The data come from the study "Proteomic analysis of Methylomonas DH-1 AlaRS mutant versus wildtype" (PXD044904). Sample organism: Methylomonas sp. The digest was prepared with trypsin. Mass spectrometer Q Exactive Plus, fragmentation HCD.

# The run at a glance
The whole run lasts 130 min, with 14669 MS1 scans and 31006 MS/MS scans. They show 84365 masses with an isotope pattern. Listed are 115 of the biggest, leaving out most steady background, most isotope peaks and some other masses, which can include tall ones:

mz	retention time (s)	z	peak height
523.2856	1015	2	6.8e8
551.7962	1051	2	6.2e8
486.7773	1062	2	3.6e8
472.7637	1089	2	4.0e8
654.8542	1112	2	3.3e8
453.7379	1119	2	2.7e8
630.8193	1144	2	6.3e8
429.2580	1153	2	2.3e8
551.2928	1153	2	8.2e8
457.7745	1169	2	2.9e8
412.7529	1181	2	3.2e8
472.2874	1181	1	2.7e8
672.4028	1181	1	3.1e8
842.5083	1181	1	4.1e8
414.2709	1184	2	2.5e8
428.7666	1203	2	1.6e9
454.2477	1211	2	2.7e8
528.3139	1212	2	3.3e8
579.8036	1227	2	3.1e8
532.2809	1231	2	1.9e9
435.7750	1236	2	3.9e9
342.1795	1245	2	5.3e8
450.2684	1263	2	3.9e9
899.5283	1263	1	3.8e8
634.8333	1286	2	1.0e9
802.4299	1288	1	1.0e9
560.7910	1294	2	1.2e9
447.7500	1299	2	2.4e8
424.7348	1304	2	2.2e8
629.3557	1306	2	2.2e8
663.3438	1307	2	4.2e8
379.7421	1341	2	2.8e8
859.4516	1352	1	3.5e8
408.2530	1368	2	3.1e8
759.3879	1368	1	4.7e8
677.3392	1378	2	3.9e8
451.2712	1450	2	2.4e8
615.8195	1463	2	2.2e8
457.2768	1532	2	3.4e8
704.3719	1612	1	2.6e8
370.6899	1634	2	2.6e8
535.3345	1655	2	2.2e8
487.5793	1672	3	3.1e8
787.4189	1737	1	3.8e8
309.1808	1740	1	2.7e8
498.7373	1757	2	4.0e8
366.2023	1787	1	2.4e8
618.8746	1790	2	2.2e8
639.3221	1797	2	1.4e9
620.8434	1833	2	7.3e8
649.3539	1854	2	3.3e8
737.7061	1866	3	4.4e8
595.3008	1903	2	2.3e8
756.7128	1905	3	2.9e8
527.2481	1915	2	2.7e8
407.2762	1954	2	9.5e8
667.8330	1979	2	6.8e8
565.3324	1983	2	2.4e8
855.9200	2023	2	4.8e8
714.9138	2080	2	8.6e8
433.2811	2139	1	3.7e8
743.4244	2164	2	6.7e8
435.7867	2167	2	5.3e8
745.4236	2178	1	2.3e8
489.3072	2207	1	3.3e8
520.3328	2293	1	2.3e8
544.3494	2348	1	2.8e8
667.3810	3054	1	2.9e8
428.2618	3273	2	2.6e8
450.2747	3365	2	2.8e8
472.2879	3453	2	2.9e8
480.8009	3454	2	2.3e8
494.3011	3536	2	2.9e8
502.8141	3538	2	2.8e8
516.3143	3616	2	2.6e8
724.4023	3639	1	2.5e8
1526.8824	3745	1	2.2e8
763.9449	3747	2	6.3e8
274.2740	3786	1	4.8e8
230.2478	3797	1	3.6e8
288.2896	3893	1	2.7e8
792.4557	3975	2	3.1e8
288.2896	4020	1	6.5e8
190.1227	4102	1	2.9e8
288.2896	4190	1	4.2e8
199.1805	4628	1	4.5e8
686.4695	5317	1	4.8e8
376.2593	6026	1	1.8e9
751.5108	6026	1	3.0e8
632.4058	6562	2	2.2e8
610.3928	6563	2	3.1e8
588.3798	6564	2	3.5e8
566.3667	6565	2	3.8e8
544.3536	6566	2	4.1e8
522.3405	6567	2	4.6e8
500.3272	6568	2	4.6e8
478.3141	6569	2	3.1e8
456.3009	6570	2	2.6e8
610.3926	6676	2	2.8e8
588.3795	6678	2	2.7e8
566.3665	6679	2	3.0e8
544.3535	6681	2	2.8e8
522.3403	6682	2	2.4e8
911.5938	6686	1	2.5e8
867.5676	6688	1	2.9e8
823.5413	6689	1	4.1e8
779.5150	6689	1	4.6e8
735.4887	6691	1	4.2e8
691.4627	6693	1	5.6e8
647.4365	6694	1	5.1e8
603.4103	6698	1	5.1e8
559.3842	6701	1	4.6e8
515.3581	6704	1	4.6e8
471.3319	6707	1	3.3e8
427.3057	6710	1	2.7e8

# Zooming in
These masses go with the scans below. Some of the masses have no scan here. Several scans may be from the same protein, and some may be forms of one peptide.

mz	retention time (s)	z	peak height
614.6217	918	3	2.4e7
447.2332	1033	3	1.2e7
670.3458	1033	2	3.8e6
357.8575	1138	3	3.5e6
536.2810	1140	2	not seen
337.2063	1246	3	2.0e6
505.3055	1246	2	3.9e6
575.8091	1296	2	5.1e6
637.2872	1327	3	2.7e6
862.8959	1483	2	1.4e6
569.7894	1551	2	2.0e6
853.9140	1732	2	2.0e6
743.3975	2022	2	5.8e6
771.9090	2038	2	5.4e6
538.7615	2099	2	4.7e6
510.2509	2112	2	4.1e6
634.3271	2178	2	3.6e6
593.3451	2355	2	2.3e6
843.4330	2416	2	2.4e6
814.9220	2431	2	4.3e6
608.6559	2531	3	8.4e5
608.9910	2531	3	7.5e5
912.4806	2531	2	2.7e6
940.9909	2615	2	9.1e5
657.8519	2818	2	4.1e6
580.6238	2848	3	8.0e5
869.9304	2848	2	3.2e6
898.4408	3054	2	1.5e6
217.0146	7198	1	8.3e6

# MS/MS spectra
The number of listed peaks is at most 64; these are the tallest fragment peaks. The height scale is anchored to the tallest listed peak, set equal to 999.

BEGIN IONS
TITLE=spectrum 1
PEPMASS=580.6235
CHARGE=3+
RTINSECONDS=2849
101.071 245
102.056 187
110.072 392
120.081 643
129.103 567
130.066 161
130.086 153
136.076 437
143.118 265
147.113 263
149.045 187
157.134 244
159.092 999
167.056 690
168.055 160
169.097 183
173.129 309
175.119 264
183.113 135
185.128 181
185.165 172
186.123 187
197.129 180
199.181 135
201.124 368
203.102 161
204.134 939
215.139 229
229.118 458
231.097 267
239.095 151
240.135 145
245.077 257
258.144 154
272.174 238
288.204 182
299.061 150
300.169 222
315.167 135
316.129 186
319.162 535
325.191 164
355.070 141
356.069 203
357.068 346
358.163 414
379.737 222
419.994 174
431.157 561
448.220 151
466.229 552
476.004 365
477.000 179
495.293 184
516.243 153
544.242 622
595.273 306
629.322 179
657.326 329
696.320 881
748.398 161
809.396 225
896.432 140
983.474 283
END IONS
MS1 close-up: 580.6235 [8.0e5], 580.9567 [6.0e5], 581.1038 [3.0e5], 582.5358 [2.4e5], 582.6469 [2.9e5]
Matches:
  IDEWLVSSLTEFDGK picked at isotope +1 - 0.99
Source protein: Chaperone protein HtpG (htpG, A0A177N763, Methylomonas koyamae)
Fragment matches: {"Imm-E": 102.06, "Imm-F": 120.08, "y1-H2O": 129.10, "y1-NH3": 130.09, "y1": 147.11, "Imm-W": 159.09, "y2-H2O": 186.12, "int. LT-H2O": 197.13, "a2": 201.12, "int. TE-CO": 203.10, "y2": 204.13, "int. LT": 215.14, "b2": 229.12, "int. TE": 231.10, "int. DE": 245.08, "int. WL-CO": 272.17, "int. WL": 300.17, "int. EW": 316.13, "y3": 319.16, "b3": 358.16, "int. DEW": 431.16, "y4-H2O": 448.22, "y4": 466.23, "a4": 516.24, "b4": 544.24, "y5": 595.27, "b5": 657.33, "y6": 696.32, "y7": 809.40, "y8": 896.43, "y9": 983.47}

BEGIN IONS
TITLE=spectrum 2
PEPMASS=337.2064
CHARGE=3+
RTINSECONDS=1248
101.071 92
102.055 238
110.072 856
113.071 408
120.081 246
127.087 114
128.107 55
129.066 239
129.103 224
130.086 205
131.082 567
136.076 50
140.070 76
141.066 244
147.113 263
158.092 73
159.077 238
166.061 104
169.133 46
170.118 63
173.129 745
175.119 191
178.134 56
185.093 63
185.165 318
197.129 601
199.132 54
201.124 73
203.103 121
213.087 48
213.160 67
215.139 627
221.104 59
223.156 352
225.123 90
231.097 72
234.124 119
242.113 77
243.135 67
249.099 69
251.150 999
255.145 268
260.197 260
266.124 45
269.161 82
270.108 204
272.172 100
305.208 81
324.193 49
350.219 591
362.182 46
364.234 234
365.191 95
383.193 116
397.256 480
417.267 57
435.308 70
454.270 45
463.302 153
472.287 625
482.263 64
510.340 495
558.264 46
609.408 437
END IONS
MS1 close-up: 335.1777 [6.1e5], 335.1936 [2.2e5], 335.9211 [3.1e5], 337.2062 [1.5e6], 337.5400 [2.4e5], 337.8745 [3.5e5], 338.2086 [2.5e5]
Matches:
  GTEIVLHLK - 0.99
Source protein: Chaperone protein HtpG (htpG, A0A177N763, Methylomonas koyamae)
Fragment matches: {"Imm-E": 102.06, "Imm-H": 110.07, "y1-H2O": 129.10, "y1-NH3": 130.09, "a2": 131.08, "b2-H2O": 141.07, "y1": 147.11, "b2": 159.08, "y3 2+": 199.13, "y2": 260.20, "b3-H2O": 270.11, "y5 2+": 305.21, "int. VLH": 350.22, "int. LHL": 364.23, "b4-H2O": 383.19, "y3": 397.26, "y7-H2O 2+": 417.27, "int. IVLH": 463.30, "b5-H2O": 482.26, "y4": 510.34, "y5": 609.41}

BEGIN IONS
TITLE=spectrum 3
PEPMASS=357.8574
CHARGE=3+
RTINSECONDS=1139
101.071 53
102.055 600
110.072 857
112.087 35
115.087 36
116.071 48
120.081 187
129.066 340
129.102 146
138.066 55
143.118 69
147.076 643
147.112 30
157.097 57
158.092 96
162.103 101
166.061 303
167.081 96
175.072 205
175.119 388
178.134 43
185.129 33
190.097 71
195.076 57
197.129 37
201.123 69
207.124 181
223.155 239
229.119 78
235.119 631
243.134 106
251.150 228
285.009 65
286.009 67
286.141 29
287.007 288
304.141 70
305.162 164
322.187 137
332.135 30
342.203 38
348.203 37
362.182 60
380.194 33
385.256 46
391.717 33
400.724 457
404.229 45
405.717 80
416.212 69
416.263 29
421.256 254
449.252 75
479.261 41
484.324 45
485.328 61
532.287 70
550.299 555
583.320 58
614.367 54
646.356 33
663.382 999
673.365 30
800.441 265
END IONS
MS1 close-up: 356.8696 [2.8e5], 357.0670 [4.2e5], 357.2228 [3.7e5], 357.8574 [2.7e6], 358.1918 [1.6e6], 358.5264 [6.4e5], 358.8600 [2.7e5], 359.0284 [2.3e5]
Matches:
  SSPHLEVFR - 0.99
Source protein: Chaperone protein HtpG (htpG, A0A177N763, Methylomonas koyamae)
Fragment matches: {"Imm-E": 102.06, "Imm-H": 110.07, "Imm-R-NH3": 112.09, "Imm-F": 120.08, "a2": 147.08, "y1-NH3": 158.09, "b2": 175.07, "y1": 175.12, "int. EV-CO": 201.12, "int. PH-CO": 207.12, "int. HL-CO": 223.16, "int. EV": 229.12, "int. PH": 235.12, "int. LE": 243.13, "int. HL": 251.15, "y2-NH3": 305.16, "y2": 322.19, "int. LEV": 342.20, "int. PHL": 348.20, "int. HLE-H2O": 362.18, "int. HLE": 380.19, "y6-H2O 2+": 391.72, "y6 2+": 400.72, "y3-NH3": 404.23, "y3": 421.26, "y7 2+": 449.25, "int. HLEV": 479.26, "y4-H2O": 532.29, "y4": 550.30, "y5-NH3": 646.36, "y5": 663.38, "y6": 800.44}

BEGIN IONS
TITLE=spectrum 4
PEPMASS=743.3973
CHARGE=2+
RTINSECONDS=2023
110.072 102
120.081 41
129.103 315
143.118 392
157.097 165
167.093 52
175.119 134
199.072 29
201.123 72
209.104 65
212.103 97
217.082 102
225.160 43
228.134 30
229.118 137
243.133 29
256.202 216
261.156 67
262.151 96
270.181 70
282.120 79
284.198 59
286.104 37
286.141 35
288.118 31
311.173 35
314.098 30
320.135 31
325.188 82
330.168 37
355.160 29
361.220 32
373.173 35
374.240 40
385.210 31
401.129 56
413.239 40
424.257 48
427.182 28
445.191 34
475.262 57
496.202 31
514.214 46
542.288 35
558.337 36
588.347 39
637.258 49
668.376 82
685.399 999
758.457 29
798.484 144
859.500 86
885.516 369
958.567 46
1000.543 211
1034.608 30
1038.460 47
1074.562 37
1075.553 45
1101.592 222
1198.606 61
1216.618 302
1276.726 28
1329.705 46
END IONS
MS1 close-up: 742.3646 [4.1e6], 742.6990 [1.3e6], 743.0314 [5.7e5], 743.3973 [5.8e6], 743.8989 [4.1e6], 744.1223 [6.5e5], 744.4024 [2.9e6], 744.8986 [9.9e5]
Matches:
  GVIDTDSLPLNVSR - 0.99
Source protein: Chaperone protein HtpG (htpG, A0A177N763, Methylomonas koyamae)
Fragment matches: {"a2": 129.10, "b2": 157.10, "y1": 175.12, "int. DT-H2O": 199.07, "int. SL": 201.12, "int. DT": 217.08, "int. LN": 228.13, "int. ID": 229.12, "y2": 262.15, "b3": 270.18, "int. PLN": 325.19, "int. IDT": 330.17, "y3": 361.22, "b4": 385.21, "int. PLNV": 424.26, "int. IDTD": 445.19, "y4": 475.26, "y5": 588.35, "y6-NH3": 668.38, "y6": 685.40, "y7": 798.48, "y8": 885.52, "y9": 1000.54, "y10": 1101.59, "y11-H2O": 1198.61, "y11": 1216.62, "y12": 1329.71}

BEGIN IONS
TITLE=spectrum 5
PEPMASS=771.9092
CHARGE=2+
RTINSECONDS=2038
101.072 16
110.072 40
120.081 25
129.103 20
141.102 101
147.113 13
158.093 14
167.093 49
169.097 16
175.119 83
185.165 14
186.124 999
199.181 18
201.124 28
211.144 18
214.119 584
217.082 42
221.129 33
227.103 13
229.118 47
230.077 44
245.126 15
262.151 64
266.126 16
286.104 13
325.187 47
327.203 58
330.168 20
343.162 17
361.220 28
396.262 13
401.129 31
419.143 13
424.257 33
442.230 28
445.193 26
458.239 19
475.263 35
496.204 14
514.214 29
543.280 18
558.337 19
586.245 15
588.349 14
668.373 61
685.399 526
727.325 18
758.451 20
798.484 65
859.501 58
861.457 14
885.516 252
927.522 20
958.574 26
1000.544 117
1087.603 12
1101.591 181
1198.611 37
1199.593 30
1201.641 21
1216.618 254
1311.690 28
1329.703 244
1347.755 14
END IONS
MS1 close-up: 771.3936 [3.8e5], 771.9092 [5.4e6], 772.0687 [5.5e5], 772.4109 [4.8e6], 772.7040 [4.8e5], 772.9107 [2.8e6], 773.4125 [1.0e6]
Against scan 4, the neutral mass is about 57.02 Da heavier. Shared peaks include scan 4's y5, y6, y7, y8, y9, y10, y11 and y12. Moved by the same mass: scan 4's b2 to 214.12, b3 to 327.20, b4 to 442.23.
Matches:
  [+57.0215]-GVIDTDSLPLNVSR - 0.70
Source protein: Chaperone protein HtpG (htpG, A0A177N763, Methylomonas koyamae), if the peptide is right
Fragment matches: {"y1-NH3": 158.09, "y1": 175.12, "a2": 186.12, "int. SL": 201.12, "int. LP": 211.14, "b2": 214.12, "int. DT": 217.08, "int. ID": 229.12, "y2-NH3": 245.13, "y2": 262.15, "int. PLN": 325.19, "b3": 327.20, "int. IDT": 330.17, "y3": 361.22, "int. DTDS": 419.14, "int. PLNV": 424.26, "b4": 442.23, "int. IDTD": 445.19, "y4-NH3": 458.24, "y4": 475.26, "b5": 543.28, "y5": 588.35, "y6-NH3": 668.37, "y6": 685.40, "b7-H2O": 727.33, "y7": 798.48, "y8": 885.52, "y9": 1000.54, "y10": 1101.59, "y11-H2O": 1198.61, "y11-NH3": 1199.59, "y11": 1216.62, "y12-H2O": 1311.69, "y12": 1329.70}

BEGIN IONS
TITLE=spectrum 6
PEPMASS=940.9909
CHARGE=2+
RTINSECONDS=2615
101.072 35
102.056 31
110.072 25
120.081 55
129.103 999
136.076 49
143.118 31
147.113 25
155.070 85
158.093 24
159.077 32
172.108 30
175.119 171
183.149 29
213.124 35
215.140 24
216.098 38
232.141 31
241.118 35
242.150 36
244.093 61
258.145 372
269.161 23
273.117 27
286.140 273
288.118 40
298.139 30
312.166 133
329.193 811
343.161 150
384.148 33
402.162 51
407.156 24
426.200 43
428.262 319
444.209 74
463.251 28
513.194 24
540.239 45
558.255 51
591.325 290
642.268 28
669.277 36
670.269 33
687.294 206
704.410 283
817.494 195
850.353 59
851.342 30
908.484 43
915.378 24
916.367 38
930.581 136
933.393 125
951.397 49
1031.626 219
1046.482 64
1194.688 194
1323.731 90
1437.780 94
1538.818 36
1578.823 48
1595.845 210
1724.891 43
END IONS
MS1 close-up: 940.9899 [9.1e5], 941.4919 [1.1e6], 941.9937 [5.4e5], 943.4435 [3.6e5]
Matches:
  [+57.0215]-VEGTNEYTLLLYVPGR - 0.85
Source protein: Chaperone protein HtpG (htpG, A0A177N763, Methylomonas koyamae)
Fragment matches: {"Imm-E": 102.06, "a1": 129.10, "Imm-Y": 136.08, "y1-NH3": 158.09, "int. GT": 159.08, "y1": 175.12, "int. TL": 215.14, "int. TN": 216.10, "y2": 232.14, "int. NE": 244.09, "a2": 258.15, "int. GTN": 273.12, "b2": 286.14, "int. EGT": 288.12, "y3-NH3": 312.17, "y3": 329.19, "b3": 343.16, "int. EGTN": 402.16, "int. NEY": 407.16, "b4-H2O": 426.20, "y4": 428.26, "b4": 444.21, "b5-H2O": 540.24, "b5": 558.26, "y5": 591.33, "b6-NH3": 670.27, "b6": 687.29, "y6": 704.41, "y7": 817.49, "b7": 850.35, "y8": 930.58, "b8-H2O": 933.39, "y9": 1031.63, "b9-H2O": 1046.48, "y10": 1194.69, "y11": 1323.73, "y12": 1437.78, "y13": 1538.82, "y14-NH3": 1578.82, "y14": 1595.85, "y15": 1724.89}

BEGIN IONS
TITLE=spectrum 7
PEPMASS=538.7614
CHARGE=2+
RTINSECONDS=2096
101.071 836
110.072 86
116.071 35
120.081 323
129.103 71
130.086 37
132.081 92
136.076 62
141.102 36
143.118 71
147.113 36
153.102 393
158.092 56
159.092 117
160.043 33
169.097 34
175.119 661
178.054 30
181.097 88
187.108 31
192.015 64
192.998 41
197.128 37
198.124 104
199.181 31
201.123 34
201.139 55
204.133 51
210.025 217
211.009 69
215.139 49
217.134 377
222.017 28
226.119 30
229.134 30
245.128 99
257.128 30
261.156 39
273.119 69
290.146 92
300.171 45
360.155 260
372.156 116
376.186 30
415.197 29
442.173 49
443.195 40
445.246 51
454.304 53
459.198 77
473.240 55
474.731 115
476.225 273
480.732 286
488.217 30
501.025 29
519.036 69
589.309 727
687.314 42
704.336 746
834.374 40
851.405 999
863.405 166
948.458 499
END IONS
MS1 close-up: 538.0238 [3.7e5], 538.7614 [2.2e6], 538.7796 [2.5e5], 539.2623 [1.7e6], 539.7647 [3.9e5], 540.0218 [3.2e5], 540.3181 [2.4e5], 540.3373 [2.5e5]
Matches:
  [+57.0215]-APFDLWDR - 0.90
Source protein: Chaperone protein HtpG (htpG, A0A177N763, Methylomonas koyamae)
Fragment matches: {"a1": 101.07, "Imm-F": 120.08, "y1-NH3": 158.09, "Imm-W": 159.09, "y1": 175.12, "a2": 198.12, "int. PF-CO": 217.13, "b2": 226.12, "int. PF": 245.13, "y2-NH3": 273.12, "y2": 290.15, "int. LW": 300.17, "int. PFD": 360.16, "int. FDL": 376.19, "int. DLW": 415.20, "y3-NH3": 459.20, "int. PFDL": 473.24, "y7 2+": 474.73, "y3": 476.23, "b4": 488.22, "y4": 589.31, "y5-NH3": 687.31, "y5": 704.34, "y6-NH3": 834.37, "y6": 851.41, "y7": 948.46}

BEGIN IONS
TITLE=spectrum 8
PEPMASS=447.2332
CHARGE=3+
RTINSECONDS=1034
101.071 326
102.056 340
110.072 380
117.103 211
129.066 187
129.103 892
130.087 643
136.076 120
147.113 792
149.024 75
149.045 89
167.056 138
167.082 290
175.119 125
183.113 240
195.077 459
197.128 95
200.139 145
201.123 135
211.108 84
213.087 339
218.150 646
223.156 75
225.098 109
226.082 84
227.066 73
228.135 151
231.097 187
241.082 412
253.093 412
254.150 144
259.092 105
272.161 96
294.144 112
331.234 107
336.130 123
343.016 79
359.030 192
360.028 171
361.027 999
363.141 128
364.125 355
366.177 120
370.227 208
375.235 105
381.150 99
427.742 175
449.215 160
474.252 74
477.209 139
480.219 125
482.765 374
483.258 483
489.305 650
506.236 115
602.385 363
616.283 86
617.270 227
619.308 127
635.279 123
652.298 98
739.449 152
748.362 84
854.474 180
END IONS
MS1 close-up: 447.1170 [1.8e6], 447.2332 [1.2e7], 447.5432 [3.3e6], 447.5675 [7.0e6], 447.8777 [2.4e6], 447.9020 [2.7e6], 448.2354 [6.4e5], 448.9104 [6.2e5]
Matches:
  EEVQDHIGTIAK - 0.99
Source protein: Chaperone protein HtpG (htpG, A0A177N763, Methylomonas koyamae)
Fragment matches: {"Imm-Q": 101.07, "a1": 102.06, "Imm-H": 110.07, "y1-H2O": 129.10, "y1-NH3": 130.09, "y1": 147.11, "y2-H2O": 200.14, "y2-NH3": 201.12, "y2": 218.15, "int. DH-CO": 225.10, "int. VQ": 228.14, "a2": 231.10, "b2-H2O": 241.08, "int. DH": 253.09, "int. IGT-H2O": 254.15, "b2": 259.09, "int. IGT": 272.16, "y3": 331.23, "int. DHI": 366.18, "y7 2+": 370.23, "int. QDH": 381.15, "y8 2+": 427.74, "int. VQDH": 480.22, "y9-H2O 2+": 482.77, "y9-NH3 2+": 483.26, "y5": 489.31, "y6": 602.39, "y7": 739.45, "y8": 854.47}

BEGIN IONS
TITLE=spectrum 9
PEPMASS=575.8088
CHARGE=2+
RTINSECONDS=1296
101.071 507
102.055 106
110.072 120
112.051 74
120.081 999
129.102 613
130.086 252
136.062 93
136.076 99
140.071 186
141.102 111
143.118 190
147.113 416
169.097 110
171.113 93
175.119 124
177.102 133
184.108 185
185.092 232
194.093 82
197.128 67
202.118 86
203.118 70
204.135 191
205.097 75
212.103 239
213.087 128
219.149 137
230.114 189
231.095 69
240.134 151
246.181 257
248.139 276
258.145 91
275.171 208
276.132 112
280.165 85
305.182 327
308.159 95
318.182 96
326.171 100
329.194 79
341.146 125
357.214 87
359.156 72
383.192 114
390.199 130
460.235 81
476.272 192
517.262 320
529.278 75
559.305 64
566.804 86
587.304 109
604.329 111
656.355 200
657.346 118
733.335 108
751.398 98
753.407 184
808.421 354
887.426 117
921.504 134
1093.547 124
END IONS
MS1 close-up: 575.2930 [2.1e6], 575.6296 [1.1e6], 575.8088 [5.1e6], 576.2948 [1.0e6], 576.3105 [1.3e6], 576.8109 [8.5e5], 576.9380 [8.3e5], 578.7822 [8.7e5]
Matches:
  QTLGFQTEVK - 0.99
Source protein: Chaperone protein HtpG (htpG, A0A177N763, Methylomonas koyamae)
Fragment matches: {"a1": 101.07, "Imm-E": 102.06, "Imm-F": 120.08, "y1-H2O": 129.10, "y1-NH3": 130.09, "int. LG-CO": 143.12, "y1": 147.11, "int. LG": 171.11, "int. GF-CO": 177.10, "a2": 202.12, "int. GF": 205.10, "b2-H2O": 212.10, "b2-NH3": 213.09, "b2": 230.11, "y2": 246.18, "int. FQ-CO": 248.14, "int. FQ": 276.13, "int. LGF": 318.18, "b3-NH3": 326.17, "int. QTE-H2O": 341.15, "y3-H2O": 357.21, "int. QTE": 359.16, "b4-NH3": 383.19, "y4": 476.27, "b5-H2O": 529.28, "parent-H2O 2+": 566.80, "y5-NH3": 587.30, "y5": 604.33, "y6": 751.40, "y7": 808.42, "b8-H2O": 887.43, "y8": 921.50}

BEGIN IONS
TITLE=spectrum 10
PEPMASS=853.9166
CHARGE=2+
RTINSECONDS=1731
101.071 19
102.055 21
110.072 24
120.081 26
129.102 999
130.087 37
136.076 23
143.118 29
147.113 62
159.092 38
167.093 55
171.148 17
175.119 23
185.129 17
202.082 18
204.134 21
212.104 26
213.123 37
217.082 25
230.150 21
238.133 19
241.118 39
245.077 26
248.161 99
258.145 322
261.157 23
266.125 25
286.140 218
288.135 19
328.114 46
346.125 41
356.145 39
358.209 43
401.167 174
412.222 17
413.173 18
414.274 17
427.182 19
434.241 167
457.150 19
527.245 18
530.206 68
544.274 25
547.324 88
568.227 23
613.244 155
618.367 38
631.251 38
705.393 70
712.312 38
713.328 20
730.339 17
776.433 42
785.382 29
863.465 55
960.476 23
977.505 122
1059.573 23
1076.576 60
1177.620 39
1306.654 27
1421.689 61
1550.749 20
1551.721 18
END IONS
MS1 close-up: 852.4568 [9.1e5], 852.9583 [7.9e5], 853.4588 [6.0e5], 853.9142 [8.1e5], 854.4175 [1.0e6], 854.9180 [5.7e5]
Matches:
  [+43.0058]-IEDETVNSASALWTK - 0.85
Source protein: Chaperone protein HtpG (htpG, A0A177N763, Methylomonas koyamae)
Fragment matches: {"Imm-E": 102.06, "a1": 129.10, "y1-NH3": 130.09, "y1": 147.11, "Imm-W": 159.09, "int. AL": 185.13, "int. NS": 202.08, "int. ED-CO": 217.08, "y2-H2O": 230.15, "int. ED": 245.08, "y2": 248.16, "a2": 258.15, "b2": 286.14, "int. WT": 288.14, "int. DET-H2O": 328.11, "int. DET": 346.13, "b3": 401.17, "y3": 434.24, "b4": 530.21, "y4": 547.32, "b5-H2O": 613.24, "y5": 618.37, "b5": 631.25, "y6": 705.39, "b6-H2O": 712.31, "y7": 776.43, "y8": 863.47, "y9-NH3": 960.48, "y9": 977.51, "y10": 1076.58, "y11": 1177.62, "y12": 1306.65, "y13": 1421.69}

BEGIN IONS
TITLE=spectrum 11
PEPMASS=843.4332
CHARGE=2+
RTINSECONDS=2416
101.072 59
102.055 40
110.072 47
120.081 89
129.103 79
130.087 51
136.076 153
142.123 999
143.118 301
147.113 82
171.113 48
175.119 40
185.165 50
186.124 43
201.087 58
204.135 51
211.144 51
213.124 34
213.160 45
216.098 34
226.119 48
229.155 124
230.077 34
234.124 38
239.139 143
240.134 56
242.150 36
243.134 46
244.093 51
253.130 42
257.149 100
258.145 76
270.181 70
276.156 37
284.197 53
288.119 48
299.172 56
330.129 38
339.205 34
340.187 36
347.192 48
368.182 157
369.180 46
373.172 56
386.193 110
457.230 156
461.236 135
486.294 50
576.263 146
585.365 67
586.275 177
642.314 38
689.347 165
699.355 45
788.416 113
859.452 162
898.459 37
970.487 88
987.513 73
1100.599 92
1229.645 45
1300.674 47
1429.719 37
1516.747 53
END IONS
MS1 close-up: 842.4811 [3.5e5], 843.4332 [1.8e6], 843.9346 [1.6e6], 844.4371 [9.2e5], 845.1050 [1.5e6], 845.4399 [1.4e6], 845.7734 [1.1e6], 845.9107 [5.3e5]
Matches:
  VLGLLE[+57.0215]DLAENDAEK - 0.10
  VLGLLEDLAE[+57.0215]NDAEK - 0.10
  VLGLLED[+57.0215]LAENDAEK - 0.10
  [+57.0215]-VLGLLEDLAENDAEK - 0.05
Too few site-determining ions to place the modification firmly.
Source protein: Chaperone protein HtpG (htpG, A0A177N763, Methylomonas koyamae), if the peptide is right
Fragment matches for the first candidate: {"Imm-E": 102.06, "y1-H2O": 129.10, "y1-NH3": 130.09, "y1": 147.11, "a2": 185.17, "b2": 213.16, "y2-H2O": 258.15, "b3": 270.18, "y2": 276.16, "y3": 347.19, "y5": 576.26}

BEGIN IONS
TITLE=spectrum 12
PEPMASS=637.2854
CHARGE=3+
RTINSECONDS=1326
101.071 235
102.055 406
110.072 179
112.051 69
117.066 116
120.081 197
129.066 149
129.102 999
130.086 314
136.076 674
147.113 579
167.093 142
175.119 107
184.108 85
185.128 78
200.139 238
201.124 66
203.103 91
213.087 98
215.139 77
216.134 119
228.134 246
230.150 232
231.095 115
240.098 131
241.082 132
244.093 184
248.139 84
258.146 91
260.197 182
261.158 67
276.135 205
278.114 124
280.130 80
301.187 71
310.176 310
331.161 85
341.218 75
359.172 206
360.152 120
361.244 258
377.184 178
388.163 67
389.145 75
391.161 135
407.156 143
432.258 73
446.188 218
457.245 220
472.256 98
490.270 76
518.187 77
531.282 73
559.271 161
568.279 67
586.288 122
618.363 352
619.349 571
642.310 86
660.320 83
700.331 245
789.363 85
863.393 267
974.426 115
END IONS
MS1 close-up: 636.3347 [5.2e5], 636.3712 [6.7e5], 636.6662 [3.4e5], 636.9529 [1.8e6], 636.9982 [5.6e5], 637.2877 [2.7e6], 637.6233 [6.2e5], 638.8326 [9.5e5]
Matches:
  SKDDITEEQYNEFYK picked at isotope +1 - 0.75
  SKDDITEEQ[+0.9840]YNEFYK - 0.15
Either deamidation, or the instrument picked a heavier isotope.
Source protein: Chaperone protein HtpG (htpG, A0A177N763, Methylomonas koyamae)
Fragment matches for the first candidate: {"Imm-Q": 101.07, "Imm-E": 102.06, "Imm-F": 120.08, "y1-H2O": 129.10, "y1-NH3": 130.09, "Imm-Y": 136.08, "y1": 147.11, "b2": 216.13, "y2": 310.18, "b3": 331.16, "int. YNE-H2O": 389.15, "int. NEF": 391.16, "int. YNE": 407.16, "b4": 446.19, "y3": 457.25, "b5": 559.27, "y4-H2O": 568.28, "y4": 586.29, "b6-H2O": 642.31, "b6": 660.32, "y5": 700.33, "b7": 789.36, "y6": 863.39, "y7-NH3": 974.43}

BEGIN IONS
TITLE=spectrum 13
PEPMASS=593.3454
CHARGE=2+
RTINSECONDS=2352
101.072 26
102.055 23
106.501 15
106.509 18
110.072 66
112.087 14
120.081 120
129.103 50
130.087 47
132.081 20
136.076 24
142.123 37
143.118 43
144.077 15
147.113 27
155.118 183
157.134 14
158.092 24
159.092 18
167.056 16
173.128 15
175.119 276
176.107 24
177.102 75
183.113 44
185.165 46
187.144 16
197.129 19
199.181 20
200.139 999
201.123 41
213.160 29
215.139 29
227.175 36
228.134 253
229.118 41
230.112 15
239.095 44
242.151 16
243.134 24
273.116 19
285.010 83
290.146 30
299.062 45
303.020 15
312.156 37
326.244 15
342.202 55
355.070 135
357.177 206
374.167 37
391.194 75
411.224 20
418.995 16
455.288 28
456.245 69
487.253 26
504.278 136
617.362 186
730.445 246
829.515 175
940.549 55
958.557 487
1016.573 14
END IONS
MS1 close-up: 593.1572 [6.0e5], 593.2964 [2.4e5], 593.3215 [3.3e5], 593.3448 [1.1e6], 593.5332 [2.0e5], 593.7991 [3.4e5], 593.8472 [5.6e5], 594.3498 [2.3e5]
Matches:
  [+57.0215]-GIEVLLLTDR - 0.70
Source protein: Chaperone protein HtpG (htpG, A0A177N763, Methylomonas koyamae), if the peptide is right
Fragment matches: {"Imm-E": 102.06, "Imm-R-NH3": 112.09, "y1-NH3": 158.09, "y1": 175.12, "int. VL-CO": 185.17, "int. LT-CO": 187.14, "int. LT-H2O": 197.13, "int. LL-CO": 199.18, "a2": 200.14, "int. EV-CO": 201.12, "int. VL": 213.16, "int. LT": 215.14, "int. LL": 227.18, "b2": 228.13, "int. EV": 229.12, "int. IE": 243.13, "y2": 290.15, "int. VLL": 326.24, "int. IEV": 342.20, "b3": 357.18, "y3-NH3": 374.17, "y3": 391.19, "int. IEVL": 455.29, "b4": 456.25, "y4-NH3": 487.25, "y4": 504.28, "y5": 617.36, "y6": 730.45, "y7": 829.52, "y8-H2O": 940.55, "y8": 958.56}

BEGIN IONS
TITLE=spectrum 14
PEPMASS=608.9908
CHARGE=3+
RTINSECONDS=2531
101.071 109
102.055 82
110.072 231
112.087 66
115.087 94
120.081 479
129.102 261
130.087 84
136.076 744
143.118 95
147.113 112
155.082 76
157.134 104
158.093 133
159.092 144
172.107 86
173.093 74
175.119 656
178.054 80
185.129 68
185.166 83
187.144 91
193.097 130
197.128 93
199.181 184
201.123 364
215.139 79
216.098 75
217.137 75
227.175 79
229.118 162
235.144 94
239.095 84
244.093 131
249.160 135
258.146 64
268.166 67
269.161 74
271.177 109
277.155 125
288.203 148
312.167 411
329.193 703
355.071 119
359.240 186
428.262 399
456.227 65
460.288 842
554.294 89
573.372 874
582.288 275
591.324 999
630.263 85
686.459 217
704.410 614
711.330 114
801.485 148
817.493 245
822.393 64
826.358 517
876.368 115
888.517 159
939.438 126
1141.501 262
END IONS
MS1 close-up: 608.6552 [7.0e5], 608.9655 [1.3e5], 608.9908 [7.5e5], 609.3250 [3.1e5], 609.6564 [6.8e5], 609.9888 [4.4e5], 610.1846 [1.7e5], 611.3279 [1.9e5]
Matches:
  VEGTNEYTLLLYVPGR picked at isotope +1 - 0.99
Source protein: Chaperone protein HtpG (htpG, A0A177N763, Methylomonas koyamae)
Fragment matches: {"Imm-E": 102.06, "Imm-R-NH3": 112.09, "Imm-Y": 136.08, "int. PG": 155.08, "y1-NH3": 158.09, "y1": 175.12, "int. TL-CO": 187.14, "int. VP": 197.13, "int. LL-CO": 199.18, "a2": 201.12, "int. TL": 215.14, "int. TN": 216.10, "int. LL": 227.18, "b2": 229.12, "int. NE": 244.09, "int. LY-CO": 249.16, "a3": 258.15, "int. LY": 277.16, "y3-NH3": 312.17, "y3": 329.19, "y4": 428.26, "y5": 591.32, "y6": 704.41, "y7": 817.49, "b8-H2O": 876.37}

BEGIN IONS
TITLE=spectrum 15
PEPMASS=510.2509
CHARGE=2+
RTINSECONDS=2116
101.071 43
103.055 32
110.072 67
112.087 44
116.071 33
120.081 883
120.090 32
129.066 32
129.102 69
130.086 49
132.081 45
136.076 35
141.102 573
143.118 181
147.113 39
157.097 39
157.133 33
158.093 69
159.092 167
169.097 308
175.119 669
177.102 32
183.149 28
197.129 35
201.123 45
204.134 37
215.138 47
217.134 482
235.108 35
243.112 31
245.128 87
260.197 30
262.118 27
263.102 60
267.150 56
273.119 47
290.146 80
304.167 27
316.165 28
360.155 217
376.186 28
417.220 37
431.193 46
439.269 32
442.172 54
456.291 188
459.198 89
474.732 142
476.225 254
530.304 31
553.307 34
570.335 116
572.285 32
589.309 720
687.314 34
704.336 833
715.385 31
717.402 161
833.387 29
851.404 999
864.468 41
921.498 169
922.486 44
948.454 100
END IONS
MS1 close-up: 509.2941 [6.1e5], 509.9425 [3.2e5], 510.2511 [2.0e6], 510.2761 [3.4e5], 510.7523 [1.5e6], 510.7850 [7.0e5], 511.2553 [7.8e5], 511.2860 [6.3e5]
Compared with scan 7, the neutral mass is about 57.02 Da lighter. The peaks in common include that scan's y1, y2, y3, y4, y5, y6, y7 and y7 2+. Moved by the same mass: scan 7's b2 to 169.10, b4 to 431.19.
Matches:
  APFDLWDR - 0.99
Source protein: Chaperone protein HtpG (htpG, A0A177N763, Methylomonas koyamae)
Fragment matches: {"Imm-R-NH3": 112.09, "Imm-F": 120.08, "a2": 141.10, "y1-NH3": 158.09, "Imm-W": 159.09, "b2": 169.10, "y1": 175.12, "int. PF-CO": 217.13, "int. FD-CO": 235.11, "int. PF": 245.13, "int. FD": 263.10, "y2-NH3": 273.12, "y2": 290.15, "b3": 316.17, "int. PFD": 360.16, "int. FDL": 376.19, "b4": 431.19, "y3-NH3": 459.20, "y7 2+": 474.73, "y3": 476.23, "y4-NH3": 572.29, "y4": 589.31, "y5-NH3": 687.31, "y5": 704.34, "y6-H2O": 833.39, "y6": 851.40, "y7": 948.45}
Probable second peptide in the scan: VGFFNPLAR, 2+, precursor 510.78. Ions: b2 157.10, b3 304.17, y4 456.29, y5 570.34, y6 717.40, y7 864.47, y8 921.50

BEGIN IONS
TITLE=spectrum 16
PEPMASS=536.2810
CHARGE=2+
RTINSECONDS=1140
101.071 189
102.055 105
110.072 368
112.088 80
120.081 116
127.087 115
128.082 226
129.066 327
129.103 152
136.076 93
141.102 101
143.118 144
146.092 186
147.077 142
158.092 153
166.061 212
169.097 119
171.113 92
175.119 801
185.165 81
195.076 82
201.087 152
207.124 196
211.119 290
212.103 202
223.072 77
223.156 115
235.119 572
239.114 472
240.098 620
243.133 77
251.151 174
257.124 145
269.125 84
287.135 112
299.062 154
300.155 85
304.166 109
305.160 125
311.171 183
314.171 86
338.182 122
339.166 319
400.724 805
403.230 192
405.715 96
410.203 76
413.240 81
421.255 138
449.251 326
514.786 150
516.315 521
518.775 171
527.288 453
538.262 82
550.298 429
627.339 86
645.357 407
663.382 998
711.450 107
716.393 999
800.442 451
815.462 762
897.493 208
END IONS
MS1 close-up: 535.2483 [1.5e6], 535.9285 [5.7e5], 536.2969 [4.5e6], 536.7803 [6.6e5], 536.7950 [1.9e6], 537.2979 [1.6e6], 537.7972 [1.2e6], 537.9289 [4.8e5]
The same neutral mass as scan 3, in a different charge state and at about the same time. Shared peaks include that scan's y1, y3, y4, y5, y6, y6 2+ and y7 2+.
Matches:
  SSPHLEVFR - 0.99
Source protein: Chaperone protein HtpG (htpG, A0A177N763, Methylomonas koyamae)
Fragment matches: {"Imm-E": 102.06, "Imm-H": 110.07, "Imm-R-NH3": 112.09, "Imm-F": 120.08, "a2": 147.08, "y1-NH3": 158.09, "y1": 175.12, "y2-NH3": 305.16, "y6 2+": 400.72, "y3": 421.26, "y7 2+": 449.25, "y4": 550.30, "y5": 663.38, "y6": 800.44, "y7": 897.49}

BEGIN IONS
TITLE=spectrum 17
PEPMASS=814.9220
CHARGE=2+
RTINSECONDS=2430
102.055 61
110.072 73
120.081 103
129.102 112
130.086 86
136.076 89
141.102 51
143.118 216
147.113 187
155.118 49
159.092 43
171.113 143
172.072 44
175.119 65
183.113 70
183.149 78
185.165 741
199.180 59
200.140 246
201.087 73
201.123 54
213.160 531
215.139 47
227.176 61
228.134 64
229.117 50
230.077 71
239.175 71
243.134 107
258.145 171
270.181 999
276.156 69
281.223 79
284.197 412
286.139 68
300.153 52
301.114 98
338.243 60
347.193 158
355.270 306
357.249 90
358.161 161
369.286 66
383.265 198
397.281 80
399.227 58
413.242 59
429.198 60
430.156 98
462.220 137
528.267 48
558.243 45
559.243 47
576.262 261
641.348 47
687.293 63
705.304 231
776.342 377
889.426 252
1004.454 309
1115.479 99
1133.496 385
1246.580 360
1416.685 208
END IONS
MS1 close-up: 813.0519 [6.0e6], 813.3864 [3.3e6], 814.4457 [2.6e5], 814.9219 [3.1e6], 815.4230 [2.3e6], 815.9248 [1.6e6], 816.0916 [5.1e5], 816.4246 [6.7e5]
Matches:
  VLGLLEDLAENDAEK - 0.99
Source protein: Chaperone protein HtpG (htpG, A0A177N763, Methylomonas koyamae)
Fragment matches: {"Imm-E": 102.06, "y1-H2O": 129.10, "y1-NH3": 130.09, "int. LG-CO": 143.12, "y1": 147.11, "int. LG": 171.11, "a2": 185.17, "int. LL-CO": 199.18, "int. AE": 201.09, "int. DL-CO": 201.12, "b2": 213.16, "int. LE-CO": 215.14, "int. LL": 227.18, "int. DL": 229.12, "int. ND": 230.08, "int. LE": 243.13, "y2-H2O": 258.15, "b3": 270.18, "y2": 276.16, "int. LGL": 284.20, "int. DLA": 300.15, "int. NDA": 301.11, "y3": 347.19, "a4": 355.27, "int. LED": 358.16, "b4": 383.27, "int. LGLL": 397.28, "int. GLLE": 413.24, "int. EDLA": 429.20, "int. AEND": 430.16, "y4": 462.22, "y5": 576.26, "y6-H2O": 687.29, "y6": 705.30, "y7": 776.34, "y8": 889.43, "y9": 1004.45, "y10-H2O": 1115.48, "y10": 1133.50, "y11": 1246.58, "y13": 1416.69}

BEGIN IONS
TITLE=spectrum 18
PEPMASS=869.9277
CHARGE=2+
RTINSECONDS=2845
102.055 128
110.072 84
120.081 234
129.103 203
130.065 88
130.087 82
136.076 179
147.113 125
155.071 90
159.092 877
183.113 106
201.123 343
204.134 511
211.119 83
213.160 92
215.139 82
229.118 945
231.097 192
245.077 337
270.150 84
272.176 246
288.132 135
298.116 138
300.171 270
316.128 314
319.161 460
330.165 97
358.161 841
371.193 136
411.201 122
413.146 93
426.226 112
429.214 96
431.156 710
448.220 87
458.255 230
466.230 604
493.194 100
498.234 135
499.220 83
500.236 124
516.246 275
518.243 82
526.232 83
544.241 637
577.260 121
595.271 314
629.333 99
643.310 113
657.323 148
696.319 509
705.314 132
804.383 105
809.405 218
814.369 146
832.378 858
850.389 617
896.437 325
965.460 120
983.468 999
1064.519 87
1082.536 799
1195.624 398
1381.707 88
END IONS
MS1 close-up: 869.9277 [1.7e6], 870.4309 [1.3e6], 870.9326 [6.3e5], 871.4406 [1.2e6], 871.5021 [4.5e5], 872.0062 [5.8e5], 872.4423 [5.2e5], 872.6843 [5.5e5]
Matches:
  IDEWLVSSLTEFDGK - 0.99
Source protein: Chaperone protein HtpG (htpG, A0A177N763, Methylomonas koyamae)
Fragment matches: {"Imm-E": 102.06, "Imm-F": 120.08, "y1-H2O": 129.10, "y1-NH3": 130.09, "y1": 147.11, "Imm-W": 159.09, "a2": 201.12, "y2": 204.13, "int. LV": 213.16, "int. LT": 215.14, "b2": 229.12, "int. TE": 231.10, "int. DE": 245.08, "int. WL-CO": 272.18, "int. EW-CO": 288.13, "int. EW-H2O": 298.12, "int. WL": 300.17, "int. EW": 316.13, "y3": 319.16, "a3": 330.17, "b3": 358.16, "int. EWL-H2O": 411.20, "int. DEW-H2O": 413.15, "int. EWL": 429.21, "int. DEW": 431.16, "y4-H2O": 448.22, "y4": 466.23, "int. TEFD": 493.19, "a4": 516.25, "b4-H2O": 526.23, "b4": 544.24, "y5-H2O": 577.26, "y5": 595.27, "a5": 629.33, "b5": 657.32, "y6": 696.32, "y14-H2O 2+": 804.38, "y7": 809.41, "y8": 896.44, "y9-H2O": 965.46, "y9": 983.47, "y10-H2O": 1064.52, "y10": 1082.54, "y11": 1195.62, "y12": 1381.71}

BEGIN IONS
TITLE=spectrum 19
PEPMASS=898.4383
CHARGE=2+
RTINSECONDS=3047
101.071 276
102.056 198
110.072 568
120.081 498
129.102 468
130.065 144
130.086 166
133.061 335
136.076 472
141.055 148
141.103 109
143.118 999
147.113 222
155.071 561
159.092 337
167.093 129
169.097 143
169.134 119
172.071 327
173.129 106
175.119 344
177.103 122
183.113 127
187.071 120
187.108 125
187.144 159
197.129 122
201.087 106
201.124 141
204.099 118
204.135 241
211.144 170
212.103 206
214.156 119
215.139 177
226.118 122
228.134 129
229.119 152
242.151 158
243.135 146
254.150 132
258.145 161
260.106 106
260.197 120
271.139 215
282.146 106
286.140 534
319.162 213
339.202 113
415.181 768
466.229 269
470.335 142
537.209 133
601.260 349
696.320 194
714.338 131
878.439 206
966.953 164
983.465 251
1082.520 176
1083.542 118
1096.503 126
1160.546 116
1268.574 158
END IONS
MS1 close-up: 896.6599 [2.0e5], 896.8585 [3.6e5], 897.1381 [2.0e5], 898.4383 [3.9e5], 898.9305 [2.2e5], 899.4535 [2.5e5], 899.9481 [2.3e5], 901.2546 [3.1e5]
Compared with scan 18, this peptide measures about 57.02 Da heavier. The peaks in common include scan 18's y1, y2, y3, y4, y6, y9 and y10. Moved by the same mass: that scan's b2 to 286.14, b3 to 415.18, b4 to 601.26, b5 to 714.34.
Matches:
  [+57.0215]-IDEWLVSSLTEFDGK - 0.70
Source protein: Chaperone protein HtpG (htpG, A0A177N763, Methylomonas koyamae), if the peptide is right
Fragment matches: {"Imm-E": 102.06, "Imm-F": 120.08, "y1-H2O": 129.10, "y1-NH3": 130.09, "a1": 143.12, "y1": 147.11, "Imm-W": 159.09, "int. SL-CO": 173.13, "int. SL-H2O": 183.11, "y2-NH3": 187.11, "int. LT-CO": 187.14, "int. LT-H2O": 197.13, "int. SL": 201.12, "y2": 204.14, "int. LT": 215.14, "a2": 258.15, "b2": 286.14, "y3": 319.16, "b3": 415.18, "y4": 466.23, "b4": 601.26, "y6": 696.32, "b5": 714.34, "y9": 983.47, "y10": 1082.52}

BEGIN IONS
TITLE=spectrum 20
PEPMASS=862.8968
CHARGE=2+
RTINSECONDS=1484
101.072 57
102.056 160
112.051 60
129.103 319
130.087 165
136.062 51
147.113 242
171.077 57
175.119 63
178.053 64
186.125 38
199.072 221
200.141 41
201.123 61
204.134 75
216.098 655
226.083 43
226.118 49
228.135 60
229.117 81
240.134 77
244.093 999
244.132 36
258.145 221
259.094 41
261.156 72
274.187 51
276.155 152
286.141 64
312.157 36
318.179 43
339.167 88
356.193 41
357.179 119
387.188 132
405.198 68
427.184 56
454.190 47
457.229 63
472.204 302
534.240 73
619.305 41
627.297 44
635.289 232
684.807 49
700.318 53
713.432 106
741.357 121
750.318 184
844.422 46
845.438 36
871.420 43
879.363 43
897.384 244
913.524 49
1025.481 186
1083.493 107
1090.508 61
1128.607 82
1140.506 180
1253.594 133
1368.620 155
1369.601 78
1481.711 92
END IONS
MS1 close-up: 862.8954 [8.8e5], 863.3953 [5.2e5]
Matches:
  [+57.0215]-GELDLDKFDTEEEK - 0.60
  GE[+57.0215]LDLDKFDTEEEK - 0.10
Too few site-determining ions to place the modification firmly.
Source protein: Chaperone protein HtpG (htpG, A0A177N763, Methylomonas koyamae), if the peptide is right
Fragment matches for the first candidate: {"Imm-E": 102.06, "y1-H2O": 129.10, "y1-NH3": 130.09, "y1": 147.11, "int. LD-CO": 201.12, "a2": 216.10, "b2-H2O": 226.08, "int. LD": 229.12, "b2": 244.09, "int. DK": 244.13, "y2-H2O": 258.15, "int. EE": 259.09, "y2": 276.16, "b3-H2O": 339.17, "b3": 357.18, "y3-H2O": 387.19, "y3": 405.20, "b4-H2O": 454.19, "int. LDLD": 457.23, "b4": 472.20, "y4": 534.24, "y10 2+": 627.30, "y5": 635.29, "y11 2+": 684.81, "b6": 700.32, "y12 2+": 741.36, "y6": 750.32, "y7": 897.38, "y8": 1025.48, "b9": 1090.51, "y9": 1140.51, "y10": 1253.59, "y11": 1368.62, "y12": 1481.71}

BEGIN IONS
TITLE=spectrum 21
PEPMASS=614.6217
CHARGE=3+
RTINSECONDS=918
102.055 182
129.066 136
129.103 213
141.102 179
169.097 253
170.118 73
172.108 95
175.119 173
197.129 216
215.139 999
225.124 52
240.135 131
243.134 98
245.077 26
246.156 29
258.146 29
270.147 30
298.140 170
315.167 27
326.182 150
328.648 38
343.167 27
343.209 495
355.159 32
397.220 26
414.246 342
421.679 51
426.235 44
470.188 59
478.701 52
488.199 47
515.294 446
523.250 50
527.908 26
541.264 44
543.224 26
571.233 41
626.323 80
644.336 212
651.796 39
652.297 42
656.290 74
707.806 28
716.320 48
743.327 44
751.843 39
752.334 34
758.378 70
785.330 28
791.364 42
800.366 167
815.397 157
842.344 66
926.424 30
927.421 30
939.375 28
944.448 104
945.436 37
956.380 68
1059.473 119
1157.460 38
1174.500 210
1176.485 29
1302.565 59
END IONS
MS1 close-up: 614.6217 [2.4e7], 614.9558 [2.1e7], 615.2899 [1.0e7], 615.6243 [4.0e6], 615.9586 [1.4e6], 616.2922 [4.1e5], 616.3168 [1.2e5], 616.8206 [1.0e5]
Matches:
  EIPAEKDDEGNETAPAR - 0.99
Source protein: Chaperone protein HtpG (htpG, A0A177N763, Methylomonas koyamae)
Fragment matches: {"a1": 102.06, "int. PA-CO": 141.10, "int. PA": 169.10, "y3 2+": 172.11, "y1": 175.12, "a2": 215.14, "b2-H2O": 225.12, "int. APA": 240.14, "b2": 243.13, "int. DE": 245.08, "y2": 246.16, "int. EK": 258.15, "int. TAP": 270.15, "int. PAE": 298.14, "y3-NH3": 326.18, "y3": 343.21, "y4-NH3": 397.22, "y4": 414.25, "int. PAEK": 426.24, "int. EKDD": 488.20, "y5": 515.29, "int. PAEKD": 541.26, "y6-H2O": 626.32, "y6": 644.34, "y12 2+": 651.80, "y12 2+ iso1": 652.30, "int. PAEKDD": 656.29, "y13-NH3 2+": 707.81, "y13 2+": 716.32, "y14-NH3 2+": 743.33, "y14 2+": 751.84, "y7": 758.38, "y15-H2O 2+": 791.36, "y15 2+": 800.37, "y8": 815.40, "y9-H2O": 926.42, "y9-NH3": 927.42, "y9": 944.45, "y10": 1059.47, "y11-NH3": 1157.46, "y11": 1174.50}

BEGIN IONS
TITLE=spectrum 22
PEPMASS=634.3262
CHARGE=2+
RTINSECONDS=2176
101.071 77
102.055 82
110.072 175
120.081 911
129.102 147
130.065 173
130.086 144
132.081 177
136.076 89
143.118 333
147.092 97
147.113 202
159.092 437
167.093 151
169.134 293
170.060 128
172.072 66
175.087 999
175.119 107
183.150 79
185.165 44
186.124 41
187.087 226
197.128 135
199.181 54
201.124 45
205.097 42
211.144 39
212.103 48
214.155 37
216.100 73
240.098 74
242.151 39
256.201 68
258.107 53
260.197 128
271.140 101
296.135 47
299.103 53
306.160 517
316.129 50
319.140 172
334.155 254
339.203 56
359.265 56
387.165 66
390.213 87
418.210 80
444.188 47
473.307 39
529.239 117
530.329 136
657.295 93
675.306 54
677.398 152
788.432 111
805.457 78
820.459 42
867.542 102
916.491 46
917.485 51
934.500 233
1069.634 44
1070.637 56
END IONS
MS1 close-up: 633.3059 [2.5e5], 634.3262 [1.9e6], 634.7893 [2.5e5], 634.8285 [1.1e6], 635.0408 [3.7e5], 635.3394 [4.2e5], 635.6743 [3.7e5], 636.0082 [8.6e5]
Matches:
  FWEQFGNVIK - 0.99
Source protein: Chaperone protein HtpG (htpG, A0A177N763, Methylomonas koyamae)
Fragment matches: {"Imm-Q": 101.07, "Imm-E": 102.06, "Imm-F": 120.08, "y1-H2O": 129.10, "y1-NH3": 130.09, "y1": 147.11, "Imm-W": 159.09, "y2": 260.20, "int. GNV": 271.14, "a2": 306.16, "int. FGN": 319.14, "b2": 334.16, "y6 2+": 339.20, "y3": 359.27, "int. FGNV": 418.21, "int. WEQ": 444.19, "y4": 473.31, "y5": 530.33, "y6": 677.40, "y7-NH3": 788.43, "y7": 805.46, "y8-H2O": 916.49, "y8": 934.50}

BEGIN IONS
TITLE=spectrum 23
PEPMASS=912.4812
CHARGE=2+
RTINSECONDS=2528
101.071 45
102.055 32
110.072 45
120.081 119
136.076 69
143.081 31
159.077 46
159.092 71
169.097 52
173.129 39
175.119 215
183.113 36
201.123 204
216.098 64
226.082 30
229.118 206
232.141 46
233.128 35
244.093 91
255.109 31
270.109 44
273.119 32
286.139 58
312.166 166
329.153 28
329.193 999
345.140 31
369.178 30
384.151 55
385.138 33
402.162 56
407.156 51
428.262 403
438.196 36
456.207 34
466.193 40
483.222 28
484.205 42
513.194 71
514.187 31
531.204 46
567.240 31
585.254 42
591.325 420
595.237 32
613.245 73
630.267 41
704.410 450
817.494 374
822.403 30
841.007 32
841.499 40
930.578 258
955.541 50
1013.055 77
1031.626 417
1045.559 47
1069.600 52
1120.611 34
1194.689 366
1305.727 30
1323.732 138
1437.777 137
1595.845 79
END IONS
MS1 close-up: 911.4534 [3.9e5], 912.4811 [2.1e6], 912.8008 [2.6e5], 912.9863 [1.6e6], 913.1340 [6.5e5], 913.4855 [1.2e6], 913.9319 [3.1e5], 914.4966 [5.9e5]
Compared with scan 6, the neutral mass is about 57.02 Da lighter. Recurring here: that scan's y6, y7, y8, y9, y10, y11, y12 and y14. Moved by the same mass: that scan's b2 to 229.12, b3 to 286.14, b6 to 630.27.
Matches:
  VEGTNEYTLLLYVPGR - 0.99
Source protein: Chaperone protein HtpG (htpG, A0A177N763, Methylomonas koyamae)
Fragment matches: {"Imm-E": 102.06, "Imm-Y": 136.08, "int. GT": 159.08, "y1": 175.12, "a2": 201.12, "int. TN": 216.10, "int. NE-H2O": 226.08, "b2": 229.12, "y2": 232.14, "int. NE": 244.09, "int. GTN-H2O": 255.11, "int. GTN": 273.12, "b3": 286.14, "y3-NH3": 312.17, "y3": 329.19, "int. TNE": 345.14, "b4-H2O": 369.18, "int. EGTN": 402.16, "int. NEY": 407.16, "y4": 428.26, "b5-H2O": 483.22, "b5-NH3": 484.21, "y5": 591.33, "b6-NH3": 613.25, "b6": 630.27, "y6": 704.41, "y7": 817.49, "y8": 930.58, "y9": 1031.63, "y10": 1194.69, "y11-H2O": 1305.73, "y11": 1323.73, "y12": 1437.78, "y14": 1595.85}

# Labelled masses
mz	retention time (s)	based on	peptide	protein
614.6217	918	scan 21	EIPAEKDDEGNETAPAR	htpG
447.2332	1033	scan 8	EEVQDHIGTIAK	htpG
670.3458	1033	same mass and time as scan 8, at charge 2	EEVQDHIGTIAK	htpG
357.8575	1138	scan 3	SSPHLEVFR	htpG
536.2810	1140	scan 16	SSPHLEVFR	htpG
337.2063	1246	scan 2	GTEIVLHLK	htpG
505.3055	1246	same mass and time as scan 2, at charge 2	GTEIVLHLK	htpG
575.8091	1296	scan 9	QTLGFQTEVK	htpG
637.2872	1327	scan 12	SKDDITEEQYNEFYK picked at isotope +1 (uncertain)	htpG
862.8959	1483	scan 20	[+57.0215]-GELDLDKFDTEEEK (uncertain)	htpG, if the peptide is right
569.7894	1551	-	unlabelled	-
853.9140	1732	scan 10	[+43.0058]-IEDETVNSASALWTK	htpG
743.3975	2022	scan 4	GVIDTDSLPLNVSR	htpG
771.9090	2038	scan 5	[+57.0215]-GVIDTDSLPLNVSR (uncertain)	htpG, if the peptide is right
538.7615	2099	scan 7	[+57.0215]-APFDLWDR	htpG
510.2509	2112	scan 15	APFDLWDR	htpG
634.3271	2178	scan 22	FWEQFGNVIK	htpG
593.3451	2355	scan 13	[+57.0215]-GIEVLLLTDR (uncertain)	htpG, if the peptide is right
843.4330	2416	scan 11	VLGLLE[+57.0215]DLAENDAEK (only a guess)	htpG, if the peptide is right
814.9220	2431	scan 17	VLGLLEDLAENDAEK	htpG
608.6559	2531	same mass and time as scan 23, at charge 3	VEGTNEYTLLLYVPGR	htpG
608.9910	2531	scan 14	VEGTNEYTLLLYVPGR picked at isotope +1	htpG
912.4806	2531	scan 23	VEGTNEYTLLLYVPGR	htpG
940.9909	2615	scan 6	[+57.0215]-VEGTNEYTLLLYVPGR	htpG
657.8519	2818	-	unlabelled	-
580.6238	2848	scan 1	IDEWLVSSLTEFDGK picked at isotope +1	htpG
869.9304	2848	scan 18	IDEWLVSSLTEFDGK	htpG
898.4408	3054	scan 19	[+57.0215]-IDEWLVSSLTEFDGK (uncertain)	htpG, if the peptide is right
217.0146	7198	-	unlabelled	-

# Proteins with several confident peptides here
- Scans 1, 2, 3, 4, 6, 7, 8, 9, 10, 12, 14, 15, 16, 17, 18, 21, 22 and 23: 13 peptides of Chaperone protein HtpG (htpG, A0A177N763, Methylomonas koyamae). These scans cover residues 8-17, 91-102, 176-184, 216-262, 279-302, 334-347, 367-381, 385-394, 454-462 and 475-489 of its 645 residues. Scans 5, 11, 13, 19 and 20 may belong here too.